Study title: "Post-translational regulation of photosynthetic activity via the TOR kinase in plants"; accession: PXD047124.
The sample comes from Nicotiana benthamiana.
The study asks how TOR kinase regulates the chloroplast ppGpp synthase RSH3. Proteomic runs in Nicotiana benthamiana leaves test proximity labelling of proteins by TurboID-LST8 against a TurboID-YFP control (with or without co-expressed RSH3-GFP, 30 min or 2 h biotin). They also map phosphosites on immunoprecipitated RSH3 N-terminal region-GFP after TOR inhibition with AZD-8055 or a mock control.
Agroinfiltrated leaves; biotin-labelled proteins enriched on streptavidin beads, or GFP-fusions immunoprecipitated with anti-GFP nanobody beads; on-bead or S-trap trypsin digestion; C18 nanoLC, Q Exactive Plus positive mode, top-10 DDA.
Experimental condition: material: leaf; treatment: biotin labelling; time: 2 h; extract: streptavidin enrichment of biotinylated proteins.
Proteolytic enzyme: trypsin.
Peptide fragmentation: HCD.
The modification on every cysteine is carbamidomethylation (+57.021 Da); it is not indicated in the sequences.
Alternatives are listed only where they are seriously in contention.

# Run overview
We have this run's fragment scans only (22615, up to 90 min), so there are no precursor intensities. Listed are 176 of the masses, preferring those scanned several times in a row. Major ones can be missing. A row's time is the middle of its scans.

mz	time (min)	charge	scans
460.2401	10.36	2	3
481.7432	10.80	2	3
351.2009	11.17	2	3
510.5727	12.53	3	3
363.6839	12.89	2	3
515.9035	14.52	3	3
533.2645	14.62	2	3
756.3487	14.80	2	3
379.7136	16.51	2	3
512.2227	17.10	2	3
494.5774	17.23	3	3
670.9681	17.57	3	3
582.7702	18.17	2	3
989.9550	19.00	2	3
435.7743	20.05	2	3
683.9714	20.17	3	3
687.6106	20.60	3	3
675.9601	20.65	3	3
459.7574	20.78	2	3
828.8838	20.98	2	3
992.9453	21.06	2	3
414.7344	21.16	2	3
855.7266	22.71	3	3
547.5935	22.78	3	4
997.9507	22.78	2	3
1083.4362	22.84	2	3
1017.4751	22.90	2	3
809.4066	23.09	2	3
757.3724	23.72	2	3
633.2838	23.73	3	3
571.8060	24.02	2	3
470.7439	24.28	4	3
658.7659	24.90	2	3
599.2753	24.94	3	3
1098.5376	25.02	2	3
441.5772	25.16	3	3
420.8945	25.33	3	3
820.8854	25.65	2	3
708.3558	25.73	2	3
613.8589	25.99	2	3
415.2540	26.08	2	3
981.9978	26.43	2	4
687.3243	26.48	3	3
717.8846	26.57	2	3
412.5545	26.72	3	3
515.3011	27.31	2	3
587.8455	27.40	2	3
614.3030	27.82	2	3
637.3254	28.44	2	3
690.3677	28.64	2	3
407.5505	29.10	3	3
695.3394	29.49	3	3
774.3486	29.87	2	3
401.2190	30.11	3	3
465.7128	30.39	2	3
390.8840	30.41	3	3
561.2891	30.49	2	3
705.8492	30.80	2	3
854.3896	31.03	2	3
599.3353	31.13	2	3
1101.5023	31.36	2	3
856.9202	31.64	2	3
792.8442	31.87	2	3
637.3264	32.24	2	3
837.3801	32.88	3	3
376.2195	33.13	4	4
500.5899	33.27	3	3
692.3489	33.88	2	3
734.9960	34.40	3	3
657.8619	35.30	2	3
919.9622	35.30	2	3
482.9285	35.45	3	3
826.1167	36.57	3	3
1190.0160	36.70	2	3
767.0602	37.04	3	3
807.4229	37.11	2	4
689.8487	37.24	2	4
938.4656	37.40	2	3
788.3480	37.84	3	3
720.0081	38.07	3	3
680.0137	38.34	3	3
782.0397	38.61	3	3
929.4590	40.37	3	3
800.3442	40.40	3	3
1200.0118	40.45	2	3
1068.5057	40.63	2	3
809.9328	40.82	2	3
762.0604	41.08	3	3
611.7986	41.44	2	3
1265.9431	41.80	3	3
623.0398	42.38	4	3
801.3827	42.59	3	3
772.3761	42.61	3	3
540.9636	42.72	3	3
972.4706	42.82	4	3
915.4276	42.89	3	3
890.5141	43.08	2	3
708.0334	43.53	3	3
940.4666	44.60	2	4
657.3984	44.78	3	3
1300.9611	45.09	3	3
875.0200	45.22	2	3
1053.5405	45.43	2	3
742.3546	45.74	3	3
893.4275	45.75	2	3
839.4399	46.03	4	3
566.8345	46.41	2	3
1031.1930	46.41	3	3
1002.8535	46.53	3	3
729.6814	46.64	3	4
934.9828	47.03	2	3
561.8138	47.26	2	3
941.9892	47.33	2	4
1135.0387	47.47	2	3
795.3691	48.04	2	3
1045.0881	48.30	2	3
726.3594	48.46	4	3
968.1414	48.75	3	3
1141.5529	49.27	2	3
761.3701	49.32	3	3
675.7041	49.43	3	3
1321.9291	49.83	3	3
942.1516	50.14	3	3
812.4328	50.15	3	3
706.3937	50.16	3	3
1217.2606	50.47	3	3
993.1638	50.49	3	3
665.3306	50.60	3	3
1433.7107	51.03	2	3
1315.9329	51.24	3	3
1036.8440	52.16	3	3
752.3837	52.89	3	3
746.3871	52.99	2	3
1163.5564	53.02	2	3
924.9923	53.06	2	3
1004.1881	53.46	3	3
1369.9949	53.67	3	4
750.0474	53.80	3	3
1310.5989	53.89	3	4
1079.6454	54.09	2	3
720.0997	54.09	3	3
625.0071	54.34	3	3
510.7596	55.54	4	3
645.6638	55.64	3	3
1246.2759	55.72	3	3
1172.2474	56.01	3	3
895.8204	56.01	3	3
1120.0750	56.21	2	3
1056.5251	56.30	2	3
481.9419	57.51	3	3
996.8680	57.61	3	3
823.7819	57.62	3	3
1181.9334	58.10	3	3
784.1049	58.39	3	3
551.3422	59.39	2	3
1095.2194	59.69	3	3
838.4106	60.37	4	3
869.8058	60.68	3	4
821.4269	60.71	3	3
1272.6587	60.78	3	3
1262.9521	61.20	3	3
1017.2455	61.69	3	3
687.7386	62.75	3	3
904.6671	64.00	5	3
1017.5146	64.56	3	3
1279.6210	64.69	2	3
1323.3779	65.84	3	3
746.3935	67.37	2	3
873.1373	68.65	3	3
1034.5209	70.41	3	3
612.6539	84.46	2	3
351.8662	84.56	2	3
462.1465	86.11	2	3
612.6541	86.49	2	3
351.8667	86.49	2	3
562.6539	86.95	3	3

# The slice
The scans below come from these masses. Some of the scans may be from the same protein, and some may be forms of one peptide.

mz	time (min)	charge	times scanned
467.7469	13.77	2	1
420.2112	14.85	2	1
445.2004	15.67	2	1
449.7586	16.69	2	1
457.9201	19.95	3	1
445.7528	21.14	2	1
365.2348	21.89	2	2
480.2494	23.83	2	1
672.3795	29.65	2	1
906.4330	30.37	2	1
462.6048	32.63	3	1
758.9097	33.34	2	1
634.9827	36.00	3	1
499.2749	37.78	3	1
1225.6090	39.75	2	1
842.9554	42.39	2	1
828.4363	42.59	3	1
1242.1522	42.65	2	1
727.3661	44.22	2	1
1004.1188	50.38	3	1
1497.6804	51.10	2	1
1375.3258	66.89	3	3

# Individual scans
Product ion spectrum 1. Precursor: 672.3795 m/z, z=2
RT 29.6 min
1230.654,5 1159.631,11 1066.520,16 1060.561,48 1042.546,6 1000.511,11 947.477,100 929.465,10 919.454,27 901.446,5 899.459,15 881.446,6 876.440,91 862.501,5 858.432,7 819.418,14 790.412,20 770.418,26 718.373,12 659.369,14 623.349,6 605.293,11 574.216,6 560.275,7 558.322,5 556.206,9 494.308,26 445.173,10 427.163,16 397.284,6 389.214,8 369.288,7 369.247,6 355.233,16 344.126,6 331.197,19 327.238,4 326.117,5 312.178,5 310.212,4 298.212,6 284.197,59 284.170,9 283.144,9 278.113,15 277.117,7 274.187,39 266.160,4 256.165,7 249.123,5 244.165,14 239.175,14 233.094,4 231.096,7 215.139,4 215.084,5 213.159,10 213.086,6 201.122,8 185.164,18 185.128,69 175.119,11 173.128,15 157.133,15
Possible peptides: {"IAVIVGSVTDDVR": 0.99}
Ion assignments:
m/z 157.133: a2
m/z 173.128: internal VT-CO
m/z 175.119: y1
m/z 185.128: b2
m/z 185.164: internal VI-CO
m/z 201.122: internal VT
m/z 213.159: internal VI
m/z 274.187: y2
m/z 284.197: b3
m/z 369.247: internal VIVG
m/z 369.288: a4
m/z 389.214: y3
m/z 397.284: b4
m/z 605.293: y5
m/z 929.465: y9-H2O
m/z 947.477: y9
m/z 1042.546: y10-H2O
m/z 1060.561: y10
m/z 1159.631: y11

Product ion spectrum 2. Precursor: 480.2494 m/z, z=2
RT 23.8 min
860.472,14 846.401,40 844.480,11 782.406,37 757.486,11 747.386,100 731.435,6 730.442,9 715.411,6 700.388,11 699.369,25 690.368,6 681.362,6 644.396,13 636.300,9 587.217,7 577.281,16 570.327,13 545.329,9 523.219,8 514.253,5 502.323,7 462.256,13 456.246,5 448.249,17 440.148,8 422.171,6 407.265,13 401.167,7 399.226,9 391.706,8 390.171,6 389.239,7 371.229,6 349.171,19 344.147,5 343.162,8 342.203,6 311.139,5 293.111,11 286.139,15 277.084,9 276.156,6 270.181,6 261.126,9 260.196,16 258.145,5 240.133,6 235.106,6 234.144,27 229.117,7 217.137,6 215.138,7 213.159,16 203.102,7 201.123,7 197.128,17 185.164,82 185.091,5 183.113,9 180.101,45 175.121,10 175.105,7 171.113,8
Possible peptides: {"IM(+15.99)EYFIK": 0.90}
Ion assignments:
m/z 197.128: b2-CH4SO
m/z 260.196: y2
m/z 261.126: b2
m/z 390.171: b3
m/z 407.265: y3
m/z 448.249: p-CH4SO^2+
m/z 570.327: y4
m/z 636.300: b5-CH4SO
m/z 681.362: y5-H2O
m/z 699.369: y5
m/z 782.406: y6-CH4SO
m/z 846.401: y6
Likely co-fragmented peptide: LNDLLIEK/2 at m/z 479.28, with y2 276.156, b3 343.162, y3 389.239, b4 456.246, y4 502.323, y7 844.480

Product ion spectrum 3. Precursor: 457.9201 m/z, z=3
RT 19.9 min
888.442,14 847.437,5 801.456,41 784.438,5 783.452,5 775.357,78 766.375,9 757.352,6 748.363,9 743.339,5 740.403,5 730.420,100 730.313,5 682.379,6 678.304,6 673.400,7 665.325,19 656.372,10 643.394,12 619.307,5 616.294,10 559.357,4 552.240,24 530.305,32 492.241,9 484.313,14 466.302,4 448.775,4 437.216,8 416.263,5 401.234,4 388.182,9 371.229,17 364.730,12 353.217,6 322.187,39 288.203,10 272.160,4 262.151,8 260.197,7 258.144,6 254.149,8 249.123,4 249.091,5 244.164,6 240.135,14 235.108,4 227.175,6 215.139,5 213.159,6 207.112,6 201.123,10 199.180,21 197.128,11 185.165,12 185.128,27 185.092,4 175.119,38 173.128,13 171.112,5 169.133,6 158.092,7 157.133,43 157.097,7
Possible peptides: {"ILEKLPGETESR": 0.99}
Ion assignments:
m/z 158.092: y1-NH3
m/z 175.119: y1
m/z 199.180: a2
m/z 227.175: b2
m/z 262.151: y2
m/z 353.217: internal LEK-H2O
m/z 371.229: internal LEK
m/z 388.182: y7^2+
m/z 466.302: b4-H2O
m/z 484.313: b4
m/z 492.241: y4
m/z 678.304: y6
m/z 757.352: y7-H2O
m/z 775.357: y7
m/z 888.442: y8

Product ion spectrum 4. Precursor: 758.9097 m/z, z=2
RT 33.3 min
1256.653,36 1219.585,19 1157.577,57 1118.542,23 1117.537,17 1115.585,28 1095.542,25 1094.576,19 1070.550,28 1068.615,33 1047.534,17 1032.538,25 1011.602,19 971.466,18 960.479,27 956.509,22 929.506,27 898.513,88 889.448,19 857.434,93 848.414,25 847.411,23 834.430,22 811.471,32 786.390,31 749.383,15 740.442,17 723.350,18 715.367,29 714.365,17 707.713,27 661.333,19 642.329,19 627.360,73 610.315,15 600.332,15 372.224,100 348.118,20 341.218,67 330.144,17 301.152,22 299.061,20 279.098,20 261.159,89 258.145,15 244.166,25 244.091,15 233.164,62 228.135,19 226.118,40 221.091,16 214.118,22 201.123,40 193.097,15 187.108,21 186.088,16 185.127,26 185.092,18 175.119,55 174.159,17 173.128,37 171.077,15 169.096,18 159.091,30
Possible peptides: {"IFVSNVAADLDPQK": 0.90}
Ion assignments:
m/z 233.164: a2
m/z 258.145: y2-NH3
m/z 261.159: b2
m/z 301.152: internal VSN
m/z 372.224: y3
m/z 600.332: y5
m/z 715.367: y6
m/z 786.390: y7
m/z 857.434: y8
m/z 956.509: y9
m/z 1070.550: y10
m/z 1157.577: y11
m/z 1256.653: y12

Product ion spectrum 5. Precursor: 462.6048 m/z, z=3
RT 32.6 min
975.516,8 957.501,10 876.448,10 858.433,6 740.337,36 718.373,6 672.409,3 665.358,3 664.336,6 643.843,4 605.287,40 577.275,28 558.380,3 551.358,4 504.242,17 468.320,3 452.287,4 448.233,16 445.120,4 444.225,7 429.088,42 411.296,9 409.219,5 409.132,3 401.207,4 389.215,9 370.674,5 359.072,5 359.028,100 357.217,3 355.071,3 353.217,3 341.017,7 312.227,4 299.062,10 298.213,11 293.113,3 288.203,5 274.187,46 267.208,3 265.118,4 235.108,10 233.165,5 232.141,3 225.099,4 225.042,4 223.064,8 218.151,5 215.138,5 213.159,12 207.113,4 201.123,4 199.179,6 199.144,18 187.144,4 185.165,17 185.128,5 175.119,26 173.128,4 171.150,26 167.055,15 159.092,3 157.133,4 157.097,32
Possible peptides: {"VVVIVGTITDDVR": 0.99}
Ion assignments:
m/z 171.150: a2
m/z 175.119: y1
m/z 199.144: b2
m/z 274.187: y2
m/z 298.213: b3
m/z 312.227: internal VVI
m/z 389.215: y3
m/z 401.207: y7-H2O^2+
m/z 411.296: b4
m/z 504.242: y4
m/z 605.287: y5
m/z 718.373: y6
m/z 858.433: y8-H2O
m/z 876.448: y8
m/z 957.501: y9-H2O
m/z 975.516: y9

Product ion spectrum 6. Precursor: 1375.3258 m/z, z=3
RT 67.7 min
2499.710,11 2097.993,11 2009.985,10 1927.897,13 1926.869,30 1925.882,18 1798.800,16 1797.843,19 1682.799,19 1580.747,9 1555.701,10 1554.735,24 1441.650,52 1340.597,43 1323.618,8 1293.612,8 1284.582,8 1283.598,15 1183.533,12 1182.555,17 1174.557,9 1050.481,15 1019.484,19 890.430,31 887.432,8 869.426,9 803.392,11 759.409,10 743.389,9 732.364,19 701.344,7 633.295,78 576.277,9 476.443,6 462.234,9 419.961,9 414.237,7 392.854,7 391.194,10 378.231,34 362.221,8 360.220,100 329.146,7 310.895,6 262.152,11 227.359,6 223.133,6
Possible peptides: no confident match

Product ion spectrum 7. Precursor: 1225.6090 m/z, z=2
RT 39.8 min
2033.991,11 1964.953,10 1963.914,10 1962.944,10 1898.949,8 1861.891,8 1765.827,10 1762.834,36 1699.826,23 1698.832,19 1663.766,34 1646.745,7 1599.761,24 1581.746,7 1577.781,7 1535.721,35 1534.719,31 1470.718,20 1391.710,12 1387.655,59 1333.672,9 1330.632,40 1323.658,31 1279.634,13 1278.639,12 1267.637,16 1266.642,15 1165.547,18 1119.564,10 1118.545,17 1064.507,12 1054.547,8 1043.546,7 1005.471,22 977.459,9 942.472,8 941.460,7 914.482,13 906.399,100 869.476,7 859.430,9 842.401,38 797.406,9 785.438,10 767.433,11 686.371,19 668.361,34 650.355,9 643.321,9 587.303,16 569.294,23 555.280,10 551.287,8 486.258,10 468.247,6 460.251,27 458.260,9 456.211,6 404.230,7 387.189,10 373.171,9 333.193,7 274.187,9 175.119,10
Possible peptides: {"LGSEVTVVEFAADIVPTM(+15.99)DGEVR": 0.90}
Ion assignments:
m/z 175.119: y1
m/z 274.187: y2
m/z 373.171: internal GSEV
m/z 387.189: b4
m/z 458.260: a5
m/z 460.251: y4
m/z 468.247: b5-H2O
m/z 486.258: b5
m/z 569.294: b6-H2O
m/z 587.303: b6
m/z 668.361: b7-H2O
m/z 686.371: b7
m/z 767.433: b8-H2O
m/z 785.438: b8
m/z 914.482: b9
m/z 1043.546: b10-H2O
m/z 1964.953: y18

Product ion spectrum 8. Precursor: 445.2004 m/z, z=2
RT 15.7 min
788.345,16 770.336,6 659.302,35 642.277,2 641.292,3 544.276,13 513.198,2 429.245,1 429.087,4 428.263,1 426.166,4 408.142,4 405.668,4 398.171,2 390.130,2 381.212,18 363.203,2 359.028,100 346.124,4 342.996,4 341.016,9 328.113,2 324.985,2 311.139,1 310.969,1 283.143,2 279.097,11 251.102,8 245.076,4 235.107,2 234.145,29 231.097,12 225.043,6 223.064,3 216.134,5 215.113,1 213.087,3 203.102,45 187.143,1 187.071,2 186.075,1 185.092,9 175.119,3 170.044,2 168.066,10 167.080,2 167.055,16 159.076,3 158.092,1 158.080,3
Possible peptides: {"TEDYFSK": 0.99}
Ion assignments:
m/z 203.102: a2
m/z 213.087: b2-H2O
m/z 216.134: y2-H2O
m/z 231.097: b2
m/z 234.145: y2
m/z 235.107: internal FS
m/z 245.076: internal ED
m/z 251.102: internal DY-CO
m/z 279.097: internal DY
m/z 283.143: internal YF-CO
m/z 311.139: internal YF
m/z 328.113: b3-H2O
m/z 346.124: b3
m/z 363.203: y3-H2O
m/z 381.212: y3
m/z 390.130: internal EDY-H2O
m/z 398.171: internal YFS
m/z 408.142: internal EDY
m/z 426.166: internal DYF
m/z 513.198: internal DYFS
m/z 544.276: y4
m/z 641.292: y5-H2O
m/z 642.277: y5-NH3
m/z 659.302: y5
m/z 770.336: y6-H2O
m/z 788.345: y6

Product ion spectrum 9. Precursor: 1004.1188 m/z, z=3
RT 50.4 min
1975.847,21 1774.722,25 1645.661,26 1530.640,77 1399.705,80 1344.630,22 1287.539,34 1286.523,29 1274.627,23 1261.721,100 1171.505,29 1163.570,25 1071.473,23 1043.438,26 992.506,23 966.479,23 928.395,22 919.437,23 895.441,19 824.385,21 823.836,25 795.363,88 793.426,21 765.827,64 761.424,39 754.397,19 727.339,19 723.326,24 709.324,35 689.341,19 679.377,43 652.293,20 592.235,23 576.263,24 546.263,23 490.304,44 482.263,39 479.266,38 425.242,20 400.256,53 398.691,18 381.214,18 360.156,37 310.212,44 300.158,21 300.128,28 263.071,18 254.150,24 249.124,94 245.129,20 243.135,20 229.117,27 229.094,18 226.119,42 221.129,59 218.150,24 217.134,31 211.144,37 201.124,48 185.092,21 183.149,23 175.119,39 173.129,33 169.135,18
Possible peptides: {"TFVSEYPIVSIEDPFDQDDW(+15.99)ETYAK": 0.70}
Ion assignments:
m/z 201.124: y2-NH3
m/z 218.150: y2
m/z 221.129: a2
m/z 249.124: b2
m/z 310.212: internal PIV
m/z 360.156: internal DPF
m/z 381.214: y3
m/z 482.263: y4
m/z 546.263: b5-H2O
m/z 709.324: b6-H2O
m/z 727.339: b6
m/z 765.827: y12^2+
m/z 795.363: y6-H2O
m/z 824.385: b7
m/z 928.395: y7
m/z 1043.438: y8
m/z 1171.505: y9
m/z 1286.523: y10
m/z 1530.640: y12
m/z 1645.661: y13
m/z 1774.722: y14

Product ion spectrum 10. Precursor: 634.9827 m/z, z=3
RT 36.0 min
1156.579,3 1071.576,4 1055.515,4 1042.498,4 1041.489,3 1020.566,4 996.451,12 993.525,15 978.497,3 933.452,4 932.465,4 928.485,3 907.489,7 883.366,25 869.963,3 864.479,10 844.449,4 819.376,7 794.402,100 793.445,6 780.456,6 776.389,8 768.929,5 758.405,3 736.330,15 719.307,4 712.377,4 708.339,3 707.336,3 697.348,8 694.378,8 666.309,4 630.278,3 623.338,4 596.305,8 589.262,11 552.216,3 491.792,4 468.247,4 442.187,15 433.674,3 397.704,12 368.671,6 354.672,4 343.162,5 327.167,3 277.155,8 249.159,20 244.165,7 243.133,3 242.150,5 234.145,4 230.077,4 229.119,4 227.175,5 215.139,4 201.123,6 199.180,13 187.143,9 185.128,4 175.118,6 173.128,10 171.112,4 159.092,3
Possible peptides: {"LAM(+15.99)QEFM(+15.99)ILPTGASSFK": 0.99}
Ion assignments:
m/z 185.128: b2
m/z 199.180: internal IL-CO
m/z 227.175: internal IL
m/z 277.155: y2-NH3
m/z 327.167: internal PTGA
m/z 397.704: y8^2+
m/z 468.247: y4
m/z 589.262: b5
m/z 596.305: y6
m/z 697.348: y7
m/z 708.339: a6
m/z 719.307: b6-NH3
m/z 736.330: b6
m/z 776.389: y8-H2O
m/z 794.402: y8
m/z 883.366: b7
m/z 907.489: y9
m/z 996.451: b8
m/z 1020.566: y10

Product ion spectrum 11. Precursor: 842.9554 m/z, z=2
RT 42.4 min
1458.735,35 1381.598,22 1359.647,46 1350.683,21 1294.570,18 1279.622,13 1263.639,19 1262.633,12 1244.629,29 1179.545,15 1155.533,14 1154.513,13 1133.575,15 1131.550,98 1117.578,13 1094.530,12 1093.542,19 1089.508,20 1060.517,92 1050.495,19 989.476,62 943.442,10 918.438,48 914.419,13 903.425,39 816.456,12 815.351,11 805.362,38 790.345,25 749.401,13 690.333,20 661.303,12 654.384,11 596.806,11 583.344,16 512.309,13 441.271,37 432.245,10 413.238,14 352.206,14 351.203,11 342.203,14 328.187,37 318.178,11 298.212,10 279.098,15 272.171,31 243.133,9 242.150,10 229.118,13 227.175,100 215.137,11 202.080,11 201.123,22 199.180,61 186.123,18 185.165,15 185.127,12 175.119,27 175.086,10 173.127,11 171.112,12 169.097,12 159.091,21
Possible peptides: {"LLVDLAAAIDEEDVAK": 0.99}
Ion assignments:
m/z 171.112: internal VA
m/z 185.127: internal LA
m/z 199.180: a2
m/z 201.123: y2-NH3
m/z 227.175: b2
m/z 229.118: internal DL
m/z 328.187: internal LVD
m/z 432.245: y4
m/z 441.271: b4
m/z 690.333: y6
m/z 805.362: y7
m/z 918.438: y8
m/z 989.476: y9
m/z 1060.517: y10
m/z 1131.550: y11
m/z 1244.629: y12
m/z 1350.683: b13-H2O
m/z 1359.647: y13
m/z 1458.735: y14

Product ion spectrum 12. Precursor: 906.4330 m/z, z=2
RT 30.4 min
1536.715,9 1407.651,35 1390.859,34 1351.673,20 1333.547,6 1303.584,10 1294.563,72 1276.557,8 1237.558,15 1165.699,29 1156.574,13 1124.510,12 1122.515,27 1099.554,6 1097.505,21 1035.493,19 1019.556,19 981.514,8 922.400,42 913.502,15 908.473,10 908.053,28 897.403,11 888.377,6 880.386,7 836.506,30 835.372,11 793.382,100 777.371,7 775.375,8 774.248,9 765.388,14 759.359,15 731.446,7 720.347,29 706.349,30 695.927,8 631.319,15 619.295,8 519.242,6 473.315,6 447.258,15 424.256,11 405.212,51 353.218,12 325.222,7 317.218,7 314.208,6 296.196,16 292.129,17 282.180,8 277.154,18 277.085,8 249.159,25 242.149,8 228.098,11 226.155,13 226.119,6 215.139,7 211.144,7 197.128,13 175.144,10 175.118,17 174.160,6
Possible peptides: {"IYQLGDSISDTGNCIR": 0.99}
Ion assignments:
m/z 175.118: y1
m/z 249.159: a2
m/z 277.154: b2
m/z 405.212: b3
m/z 619.295: y5
m/z 720.347: y6
m/z 759.359: b7-H2O
m/z 777.371: b7
m/z 835.372: y7
m/z 922.400: y8
m/z 1035.493: y9
m/z 1122.515: y10
m/z 1237.558: y11
m/z 1276.557: y12-H2O
m/z 1294.563: y12
m/z 1407.651: y13
Likely co-fragmented peptide: ITVITQGADPVVVAEDGK/2 at m/z 906.49, with b2 215.139, b3 314.208, y5 519.242, y9 913.502, y11 1099.554, y12 1156.574

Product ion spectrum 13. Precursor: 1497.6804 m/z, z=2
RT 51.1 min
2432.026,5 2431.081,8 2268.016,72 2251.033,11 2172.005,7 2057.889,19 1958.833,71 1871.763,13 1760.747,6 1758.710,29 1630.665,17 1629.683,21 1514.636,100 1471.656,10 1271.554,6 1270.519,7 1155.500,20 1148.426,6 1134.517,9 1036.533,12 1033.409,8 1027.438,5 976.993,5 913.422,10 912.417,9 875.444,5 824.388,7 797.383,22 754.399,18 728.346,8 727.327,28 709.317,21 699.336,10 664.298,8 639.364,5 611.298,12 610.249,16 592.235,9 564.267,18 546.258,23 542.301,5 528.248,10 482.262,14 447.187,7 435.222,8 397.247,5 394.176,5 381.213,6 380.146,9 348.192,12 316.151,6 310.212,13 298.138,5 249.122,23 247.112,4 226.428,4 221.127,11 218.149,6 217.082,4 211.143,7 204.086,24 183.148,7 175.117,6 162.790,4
Possible peptides: {"TFVSEYPIVSIEDPFDQDDWETYAK": 0.99}
Ion assignments:
m/z 183.148: internal PI-CO
m/z 211.143: internal PI
m/z 217.082: internal SE
m/z 218.149: y2
m/z 221.127: a2
m/z 249.122: b2
m/z 298.138: internal VSE-H2O
m/z 310.212: internal PIV
m/z 316.151: internal VSE
m/z 348.192: b3
m/z 380.146: internal SEY
m/z 381.213: y3
m/z 397.247: internal PIVS
m/z 435.222: b4
m/z 482.262: y4
m/z 546.258: b5-H2O
m/z 564.267: b5
m/z 611.298: y5
m/z 699.336: a6
m/z 709.317: b6-H2O
m/z 727.327: b6
m/z 797.383: y6
m/z 824.388: b7
m/z 912.417: y7
m/z 913.422: y7 iso1
m/z 1027.438: y8
m/z 1036.533: b9
m/z 1134.517: y19^2+
m/z 1155.500: y9
m/z 1270.519: y10
m/z 1271.554: y21-H2O^2+
m/z 1514.636: y12
m/z 1629.683: y13
m/z 1758.710: y14
m/z 1871.763: y15
m/z 1958.833: y16
m/z 2057.889: y17
m/z 2251.033: y19-NH3
m/z 2268.016: y19
m/z 2431.081: y20

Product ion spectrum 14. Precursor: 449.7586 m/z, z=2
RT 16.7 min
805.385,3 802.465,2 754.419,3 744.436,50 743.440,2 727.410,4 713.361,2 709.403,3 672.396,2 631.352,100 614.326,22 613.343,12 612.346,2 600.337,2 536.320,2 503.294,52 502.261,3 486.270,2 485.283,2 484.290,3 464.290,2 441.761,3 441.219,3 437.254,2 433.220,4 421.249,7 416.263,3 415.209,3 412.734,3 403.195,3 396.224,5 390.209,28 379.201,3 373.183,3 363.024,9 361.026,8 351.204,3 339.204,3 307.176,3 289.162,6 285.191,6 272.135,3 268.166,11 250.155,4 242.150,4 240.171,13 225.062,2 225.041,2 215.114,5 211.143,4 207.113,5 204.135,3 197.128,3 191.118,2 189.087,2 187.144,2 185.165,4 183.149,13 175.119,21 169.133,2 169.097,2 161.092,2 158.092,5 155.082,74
Possible peptides: {"GPIQLTNR": 0.99}
Ion assignments:
m/z 155.082: b2
m/z 158.092: y1-NH3
m/z 175.119: y1
m/z 183.149: internal PI-CO
m/z 211.143: internal PI
m/z 240.171: a3
m/z 242.150: internal IQ
m/z 250.155: b3-H2O
m/z 268.166: b3
m/z 272.135: y2-NH3
m/z 289.162: y2
m/z 307.176: y5-H2O^2+
m/z 339.204: internal PIQ
m/z 373.183: y3-NH3
m/z 379.201: b4-NH3
m/z 390.209: y3
m/z 396.224: b4
m/z 412.734: y7-NH3^2+
m/z 421.249: y7^2+
m/z 485.283: y4-H2O
m/z 486.270: y4-NH3
m/z 503.294: y4
m/z 613.343: y5-H2O
m/z 614.326: y5-NH3
m/z 631.352: y5
m/z 727.410: y6-NH3
m/z 744.436: y6
Likely co-fragmented peptide: RVLDAGIR/2 at m/z 450.27, with y4 416.263, b4 484.290, b6 612.346, y7 743.440

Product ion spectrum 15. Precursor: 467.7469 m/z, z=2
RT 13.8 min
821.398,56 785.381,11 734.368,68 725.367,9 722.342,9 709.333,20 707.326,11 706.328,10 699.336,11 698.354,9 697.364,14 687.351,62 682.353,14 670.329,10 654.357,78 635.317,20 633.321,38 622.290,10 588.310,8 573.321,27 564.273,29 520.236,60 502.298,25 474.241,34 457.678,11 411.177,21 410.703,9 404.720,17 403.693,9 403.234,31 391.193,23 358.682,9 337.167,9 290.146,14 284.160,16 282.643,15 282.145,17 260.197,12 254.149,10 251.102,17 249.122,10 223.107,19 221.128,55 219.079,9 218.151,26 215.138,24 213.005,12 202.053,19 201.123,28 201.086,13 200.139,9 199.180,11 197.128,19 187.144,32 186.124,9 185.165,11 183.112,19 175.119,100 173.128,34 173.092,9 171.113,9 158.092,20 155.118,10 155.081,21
Possible peptides: {"LSTLETDR": 0.99}
Ion assignments:
m/z 158.092: y1-NH3
m/z 173.128: a2
m/z 175.119: y1
m/z 183.112: b2-H2O
m/z 201.123: b2
m/z 284.160: b3-H2O
m/z 290.146: y2
m/z 358.682: y6-H2O^2+
m/z 391.193: y3
m/z 520.236: y4
m/z 633.321: y5
m/z 734.368: y6
m/z 821.398: y7

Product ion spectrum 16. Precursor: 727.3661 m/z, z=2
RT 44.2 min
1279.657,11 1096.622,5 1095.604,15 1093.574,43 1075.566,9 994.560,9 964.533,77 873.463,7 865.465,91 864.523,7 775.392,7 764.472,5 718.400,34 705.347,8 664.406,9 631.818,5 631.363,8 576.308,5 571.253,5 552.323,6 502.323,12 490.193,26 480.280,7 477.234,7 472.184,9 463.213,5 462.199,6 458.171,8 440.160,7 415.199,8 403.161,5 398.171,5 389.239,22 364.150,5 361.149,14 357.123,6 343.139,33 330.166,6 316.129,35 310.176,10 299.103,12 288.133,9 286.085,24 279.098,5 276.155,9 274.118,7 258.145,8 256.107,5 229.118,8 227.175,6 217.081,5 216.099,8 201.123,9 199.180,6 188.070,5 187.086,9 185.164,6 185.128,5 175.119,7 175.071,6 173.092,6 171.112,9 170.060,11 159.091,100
Possible peptides: {"SSWEVFSEILEK": 0.99}
Ion assignments:
m/z 159.091: immonium W
m/z 175.071: b2
m/z 199.180: internal IL-CO
m/z 201.123: internal EV-CO
m/z 217.081: internal SE
m/z 227.175: internal IL
m/z 229.118: internal EV
m/z 256.107: internal SW-H2O
m/z 258.145: y2-H2O
m/z 274.118: internal SW
m/z 276.155: y2
m/z 288.133: internal WE-CO
m/z 316.129: internal WE
m/z 330.166: internal SEI
m/z 343.139: b3-H2O
m/z 361.149: b3
m/z 364.150: internal FSE
m/z 389.239: y3
m/z 403.161: internal SWE
m/z 415.199: internal WEV
m/z 462.199: a4
m/z 472.184: b4-H2O
m/z 477.234: internal FSEI
m/z 490.193: b4
m/z 502.323: y4
m/z 571.253: b5-H2O
m/z 631.363: y5
m/z 631.818: y10-NH3^2+
m/z 718.400: y6
m/z 865.465: y7
m/z 964.533: y8
m/z 1075.566: y9-H2O
m/z 1093.574: y9
m/z 1279.657: y10

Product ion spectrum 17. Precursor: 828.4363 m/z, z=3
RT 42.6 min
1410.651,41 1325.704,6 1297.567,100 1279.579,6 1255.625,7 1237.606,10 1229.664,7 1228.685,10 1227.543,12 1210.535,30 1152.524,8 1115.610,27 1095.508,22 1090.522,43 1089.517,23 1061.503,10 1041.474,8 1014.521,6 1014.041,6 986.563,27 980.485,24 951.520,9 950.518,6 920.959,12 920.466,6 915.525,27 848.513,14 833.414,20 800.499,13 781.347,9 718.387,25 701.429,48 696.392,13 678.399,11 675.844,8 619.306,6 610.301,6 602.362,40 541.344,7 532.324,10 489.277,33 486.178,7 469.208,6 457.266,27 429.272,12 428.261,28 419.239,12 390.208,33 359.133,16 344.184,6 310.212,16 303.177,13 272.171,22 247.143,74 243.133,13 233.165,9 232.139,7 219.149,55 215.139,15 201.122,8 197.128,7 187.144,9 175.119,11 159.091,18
Possible peptides: {"LTLEPAAGGDQTTLEADVVLVSAGR": 0.99}
Ion assignments:
m/z 175.119: y1
m/z 187.144: a2
m/z 197.128: b2-H2O
m/z 215.139: b2
m/z 232.139: y2
m/z 303.177: y3
m/z 310.212: b3-H2O
m/z 344.184: internal TLE
m/z 390.208: y4
m/z 429.272: a4
m/z 457.266: b4
m/z 489.277: y5
m/z 602.362: y6
m/z 696.392: b7
m/z 701.429: y7
m/z 800.499: y8
m/z 915.525: y9
m/z 986.563: y10
m/z 1115.610: y11
m/z 1228.685: y12
m/z 1237.606: b13-H2O
m/z 1255.625: b13

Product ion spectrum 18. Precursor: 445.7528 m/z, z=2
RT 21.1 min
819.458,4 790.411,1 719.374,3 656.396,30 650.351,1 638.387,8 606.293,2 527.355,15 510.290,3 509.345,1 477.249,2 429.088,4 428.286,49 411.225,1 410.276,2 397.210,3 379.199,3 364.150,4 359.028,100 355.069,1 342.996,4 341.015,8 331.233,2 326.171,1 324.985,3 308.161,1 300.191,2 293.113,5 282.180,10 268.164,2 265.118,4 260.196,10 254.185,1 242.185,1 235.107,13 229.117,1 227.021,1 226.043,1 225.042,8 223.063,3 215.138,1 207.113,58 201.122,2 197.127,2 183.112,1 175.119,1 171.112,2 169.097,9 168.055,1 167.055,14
Possible peptides: {"AYEVPALK": 0.99}
Ion assignments:
m/z 169.097: internal PA
m/z 197.127: internal VP
m/z 201.122: internal EV-CO
m/z 207.113: a2
m/z 229.117: internal EV
m/z 235.107: b2
m/z 242.185: y2-H2O
m/z 260.196: y2
m/z 265.118: internal YE-CO
m/z 268.164: internal VPA
m/z 282.180: internal PAL
m/z 293.113: internal YE
m/z 308.161: internal EVP-H2O
m/z 326.171: internal EVP
m/z 331.233: y3
m/z 364.150: b3
m/z 397.210: internal EVPA
m/z 410.276: y4-H2O
m/z 428.286: y4
m/z 527.355: y5
m/z 638.387: y6-H2O
m/z 656.396: y6
m/z 819.458: y7

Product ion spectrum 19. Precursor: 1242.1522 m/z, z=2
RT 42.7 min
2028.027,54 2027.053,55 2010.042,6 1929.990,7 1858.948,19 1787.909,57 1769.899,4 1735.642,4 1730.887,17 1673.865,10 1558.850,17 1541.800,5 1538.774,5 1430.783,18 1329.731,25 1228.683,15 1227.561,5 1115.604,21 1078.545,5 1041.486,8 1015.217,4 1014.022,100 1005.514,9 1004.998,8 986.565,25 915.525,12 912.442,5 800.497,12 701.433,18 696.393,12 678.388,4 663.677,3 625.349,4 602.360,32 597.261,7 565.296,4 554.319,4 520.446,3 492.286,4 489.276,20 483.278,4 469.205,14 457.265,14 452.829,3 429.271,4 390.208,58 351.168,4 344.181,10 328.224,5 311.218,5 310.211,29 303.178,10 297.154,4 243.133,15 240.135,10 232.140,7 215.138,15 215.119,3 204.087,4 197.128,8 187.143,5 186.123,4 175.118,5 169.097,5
The same neutral mass as scan 17, at another charge and at about the same time. The peaks in common include scan 17's y5, y6, y7, y8, y9, y10, y11 and y12.
Possible peptides: {"LTLEPAAGGDQTTLEADVVLVSAGR": 0.99}
Ion assignments:
m/z 169.097: internal PA
m/z 175.118: y1
m/z 187.143: a2
m/z 197.128: b2-H2O
m/z 215.138: b2
m/z 232.140: y2
m/z 240.135: internal PAA
m/z 243.133: internal LE
m/z 297.154: internal PAAG
m/z 303.178: y3
m/z 310.211: b3-H2O
m/z 328.224: b3
m/z 344.181: internal TLE
m/z 390.208: y4
m/z 429.271: a4
m/z 457.265: b4
m/z 469.205: internal PAAGGD
m/z 489.276: y5
m/z 554.319: b5
m/z 602.360: y6
m/z 625.349: b6
m/z 678.388: b7-H2O
m/z 696.393: b7
m/z 701.433: y7
m/z 800.497: y8
m/z 915.525: y9
m/z 986.565: y10
m/z 1005.514: y21-NH3^2+
m/z 1014.022: y21^2+
m/z 1078.545: y22^2+
m/z 1115.604: y11
m/z 1228.683: y12
m/z 1329.731: y13
m/z 1430.783: y14
m/z 1541.800: y15-NH3
m/z 1558.850: y15
m/z 1673.865: y16
m/z 1730.887: y17
m/z 1769.899: y18-H2O
m/z 1787.909: y18
m/z 1858.948: y19
m/z 1929.990: y20
m/z 2027.053: y21

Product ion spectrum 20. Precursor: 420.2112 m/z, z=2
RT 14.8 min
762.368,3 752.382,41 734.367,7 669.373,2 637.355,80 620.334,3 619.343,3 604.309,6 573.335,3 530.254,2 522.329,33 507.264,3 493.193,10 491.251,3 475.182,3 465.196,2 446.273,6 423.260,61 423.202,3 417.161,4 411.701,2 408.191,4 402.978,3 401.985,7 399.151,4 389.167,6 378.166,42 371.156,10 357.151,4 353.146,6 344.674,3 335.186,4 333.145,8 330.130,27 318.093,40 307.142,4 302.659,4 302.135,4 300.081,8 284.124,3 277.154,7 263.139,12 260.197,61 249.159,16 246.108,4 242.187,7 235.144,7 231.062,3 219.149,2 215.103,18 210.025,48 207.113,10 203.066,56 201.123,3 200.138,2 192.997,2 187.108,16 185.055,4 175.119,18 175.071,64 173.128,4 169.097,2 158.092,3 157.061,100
Possible peptides: {"SDDVYLK": 0.99}
Ion assignments:
m/z 175.071: a2
m/z 185.055: b2-H2O
m/z 187.108: internal DV-CO
m/z 203.066: b2
m/z 215.103: internal DV
m/z 231.062: internal DD
m/z 235.144: internal VY-CO
m/z 242.187: y2-H2O
m/z 249.159: internal YL-CO
m/z 260.197: y2
m/z 263.139: internal VY
m/z 277.154: internal YL
m/z 300.081: b3-H2O
m/z 318.093: b3
m/z 330.130: internal DDV
m/z 378.166: internal DVY
m/z 389.167: a4
m/z 399.151: b4-H2O
m/z 411.701: p-NH3^2+
m/z 417.161: b4
m/z 423.260: y3
m/z 491.251: internal DVYL
m/z 493.193: internal DDVY
m/z 522.329: y4
m/z 619.343: y5-H2O
m/z 620.334: y5-NH3
m/z 637.355: y5
m/z 734.367: y6-H2O
m/z 752.382: y6

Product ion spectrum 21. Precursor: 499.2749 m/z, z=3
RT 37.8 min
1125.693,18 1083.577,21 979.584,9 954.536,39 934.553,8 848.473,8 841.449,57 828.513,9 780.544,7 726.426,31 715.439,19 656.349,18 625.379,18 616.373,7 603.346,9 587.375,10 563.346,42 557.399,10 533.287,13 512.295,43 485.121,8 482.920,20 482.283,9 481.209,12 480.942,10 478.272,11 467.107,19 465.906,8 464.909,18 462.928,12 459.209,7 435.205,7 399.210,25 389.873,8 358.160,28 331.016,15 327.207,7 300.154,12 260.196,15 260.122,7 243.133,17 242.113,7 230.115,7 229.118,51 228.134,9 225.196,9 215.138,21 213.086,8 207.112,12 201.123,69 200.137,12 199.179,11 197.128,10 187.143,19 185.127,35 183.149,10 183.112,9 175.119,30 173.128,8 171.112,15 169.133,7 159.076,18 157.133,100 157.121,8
Possible peptides: {"ALDLELDTILSHR": 0.99}
Ion assignments:
m/z 157.133: a2
m/z 175.119: y1
m/z 185.127: b2
m/z 300.154: b3
m/z 358.160: internal DLE
m/z 399.210: y3
m/z 459.209: internal ELDT
m/z 512.295: y4
m/z 533.287: y9-H2O^2+
m/z 625.379: y5
m/z 656.349: y11^2+
m/z 726.426: y6
m/z 841.449: y7
m/z 954.536: y8
m/z 1083.577: y9

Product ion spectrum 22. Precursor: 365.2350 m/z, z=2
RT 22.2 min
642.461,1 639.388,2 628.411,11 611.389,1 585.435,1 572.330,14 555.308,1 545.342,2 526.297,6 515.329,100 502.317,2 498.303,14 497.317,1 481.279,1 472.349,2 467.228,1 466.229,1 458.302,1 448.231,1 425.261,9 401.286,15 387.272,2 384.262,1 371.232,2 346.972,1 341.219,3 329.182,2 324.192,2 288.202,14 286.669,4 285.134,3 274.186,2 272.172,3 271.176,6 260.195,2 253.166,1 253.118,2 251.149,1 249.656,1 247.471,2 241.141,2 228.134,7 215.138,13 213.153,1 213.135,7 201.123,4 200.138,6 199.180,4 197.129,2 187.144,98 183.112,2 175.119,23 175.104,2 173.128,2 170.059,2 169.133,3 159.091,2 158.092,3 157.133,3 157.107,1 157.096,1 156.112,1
Possible peptides: {"TLGGLLR": 0.99}
Ion assignments:
m/z 157.107: y1-H2O
m/z 158.092: y1-NH3
m/z 175.119: y1
m/z 187.144: a2
m/z 197.129: b2-H2O
m/z 215.138: b2
m/z 228.134: internal LGG
m/z 249.656: y5-NH3^2+
m/z 271.176: y2-NH3
m/z 288.202: y2
m/z 329.182: b4
m/z 341.219: internal LGGL
m/z 384.262: y3-NH3
m/z 401.286: y3
m/z 458.302: y4
m/z 498.303: y5-NH3
m/z 515.329: y5
m/z 611.389: y6-NH3
m/z 628.411: y6

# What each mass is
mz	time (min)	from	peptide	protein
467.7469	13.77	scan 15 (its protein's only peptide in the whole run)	LSTLETDR	Uncharacterized protein LOC104215187 (A0A1U7V4X5) (rests on one peptide)
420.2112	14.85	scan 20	SDDVYLK	60S ribosomal protein L18-2-like (A0A1U7W267)
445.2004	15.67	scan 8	TEDYFSK	Photosystem I subunit O-like isoform X1 (A0A1U7XR26)
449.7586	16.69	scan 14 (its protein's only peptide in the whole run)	GPIQLTNR	Acidic endochitinase Q (P17514) (rests on one peptide)
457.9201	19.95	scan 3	ILEKLPGETESR	Vesicle-associated membrane protein 714 isoform X1 (A0A1U7XR09)
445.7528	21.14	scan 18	AYEVPALK	a variant or close relative of 60S ribosomal protein L18-2-like (A0A1U7W267)
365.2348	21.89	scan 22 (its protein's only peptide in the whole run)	TLGGLLR	Disease resistance RPP13-like protein 1 (A0A1S4ANE7) (rests on one peptide)
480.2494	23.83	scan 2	IM(+15.99)EYFIK	BIP5 (or a close relative)
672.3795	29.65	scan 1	IAVIVGSVTDDVR	a variant or close relative of 60S ribosomal protein L18-2-like (A0A1U7W267)
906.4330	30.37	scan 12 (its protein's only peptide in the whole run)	IYQLGDSISDTGNCIR	LOW QUALITY PROTEIN: acetylajmalan esterase 2 (A0AC58RM28) (rests on one peptide)
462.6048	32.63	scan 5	VVVIVGTITDDVR	a variant or close relative of 60S ribosomal protein L18-2-like (A0A1U7W267)
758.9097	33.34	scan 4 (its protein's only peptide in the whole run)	IFVSNVAADLDPQK	UBP1-associated protein 2B-like (A0A1U7W8Y9) (rests on one peptide)
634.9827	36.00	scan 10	LAM(+15.99)QEFM(+15.99)ILPTGASSFK	phosphopyruvate hydratase (A0A1U7VQN7)
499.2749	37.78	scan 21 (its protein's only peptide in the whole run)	ALDLELDTILSHR	Conserved oligomeric Golgi complex subunit 4 (A0A1U7WM36) (rests on one peptide)
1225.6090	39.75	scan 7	LGSEVTVVEFAADIVPTM(+15.99)DGEVR	a variant or close relative of Dihydrolipoyl dehydrogenase (A0A1U7XQY7)
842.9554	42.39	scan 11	LLVDLAAAIDEEDVAK	Alpha-soluble NSF attachment protein-like (A0A1U7X3E4)
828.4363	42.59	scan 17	LTLEPAAGGDQTTLEADVVLVSAGR	Dihydrolipoyl dehydrogenase (A0A1U7XQY7)
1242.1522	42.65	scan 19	LTLEPAAGGDQTTLEADVVLVSAGR	Dihydrolipoyl dehydrogenase (A0A1U7XQY7)
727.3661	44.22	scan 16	SSWEVFSEILEK	LL-diaminopimelate aminotransferase, chloroplastic (A0A1U7YA11)
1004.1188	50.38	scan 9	TFVSEYPIVSIEDPFDQDDW(+15.99)ETYAK (uncertain)	phosphopyruvate hydratase (A0A1U7VQN7), if the peptide is right
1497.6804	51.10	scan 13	TFVSEYPIVSIEDPFDQDDWETYAK	phosphopyruvate hydratase (A0A1U7VQN7)
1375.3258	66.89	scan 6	unknown	-

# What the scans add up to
- Scans 1, 5, 18 and 20: 4 peptides of 60S ribosomal protein L18-2-like (LOC104223056, A0A1U7W267, Nicotiana sylvestris) or of its close relatives.
- Scans 7, 17 and 19: 2 peptides of Dihydrolipoyl dehydrogenase (LOC104240233, A0A1U7XQY7, Nicotiana sylvestris) or of its close relatives.
- Scans 10 and 13: 2 peptides of phosphopyruvate hydratase (LOC104215959, A0A1U7VQN7, Nicotiana sylvestris). These scans cover residues 168-184 and 289-313 of its 444 residues. Scan 9 may belong here too.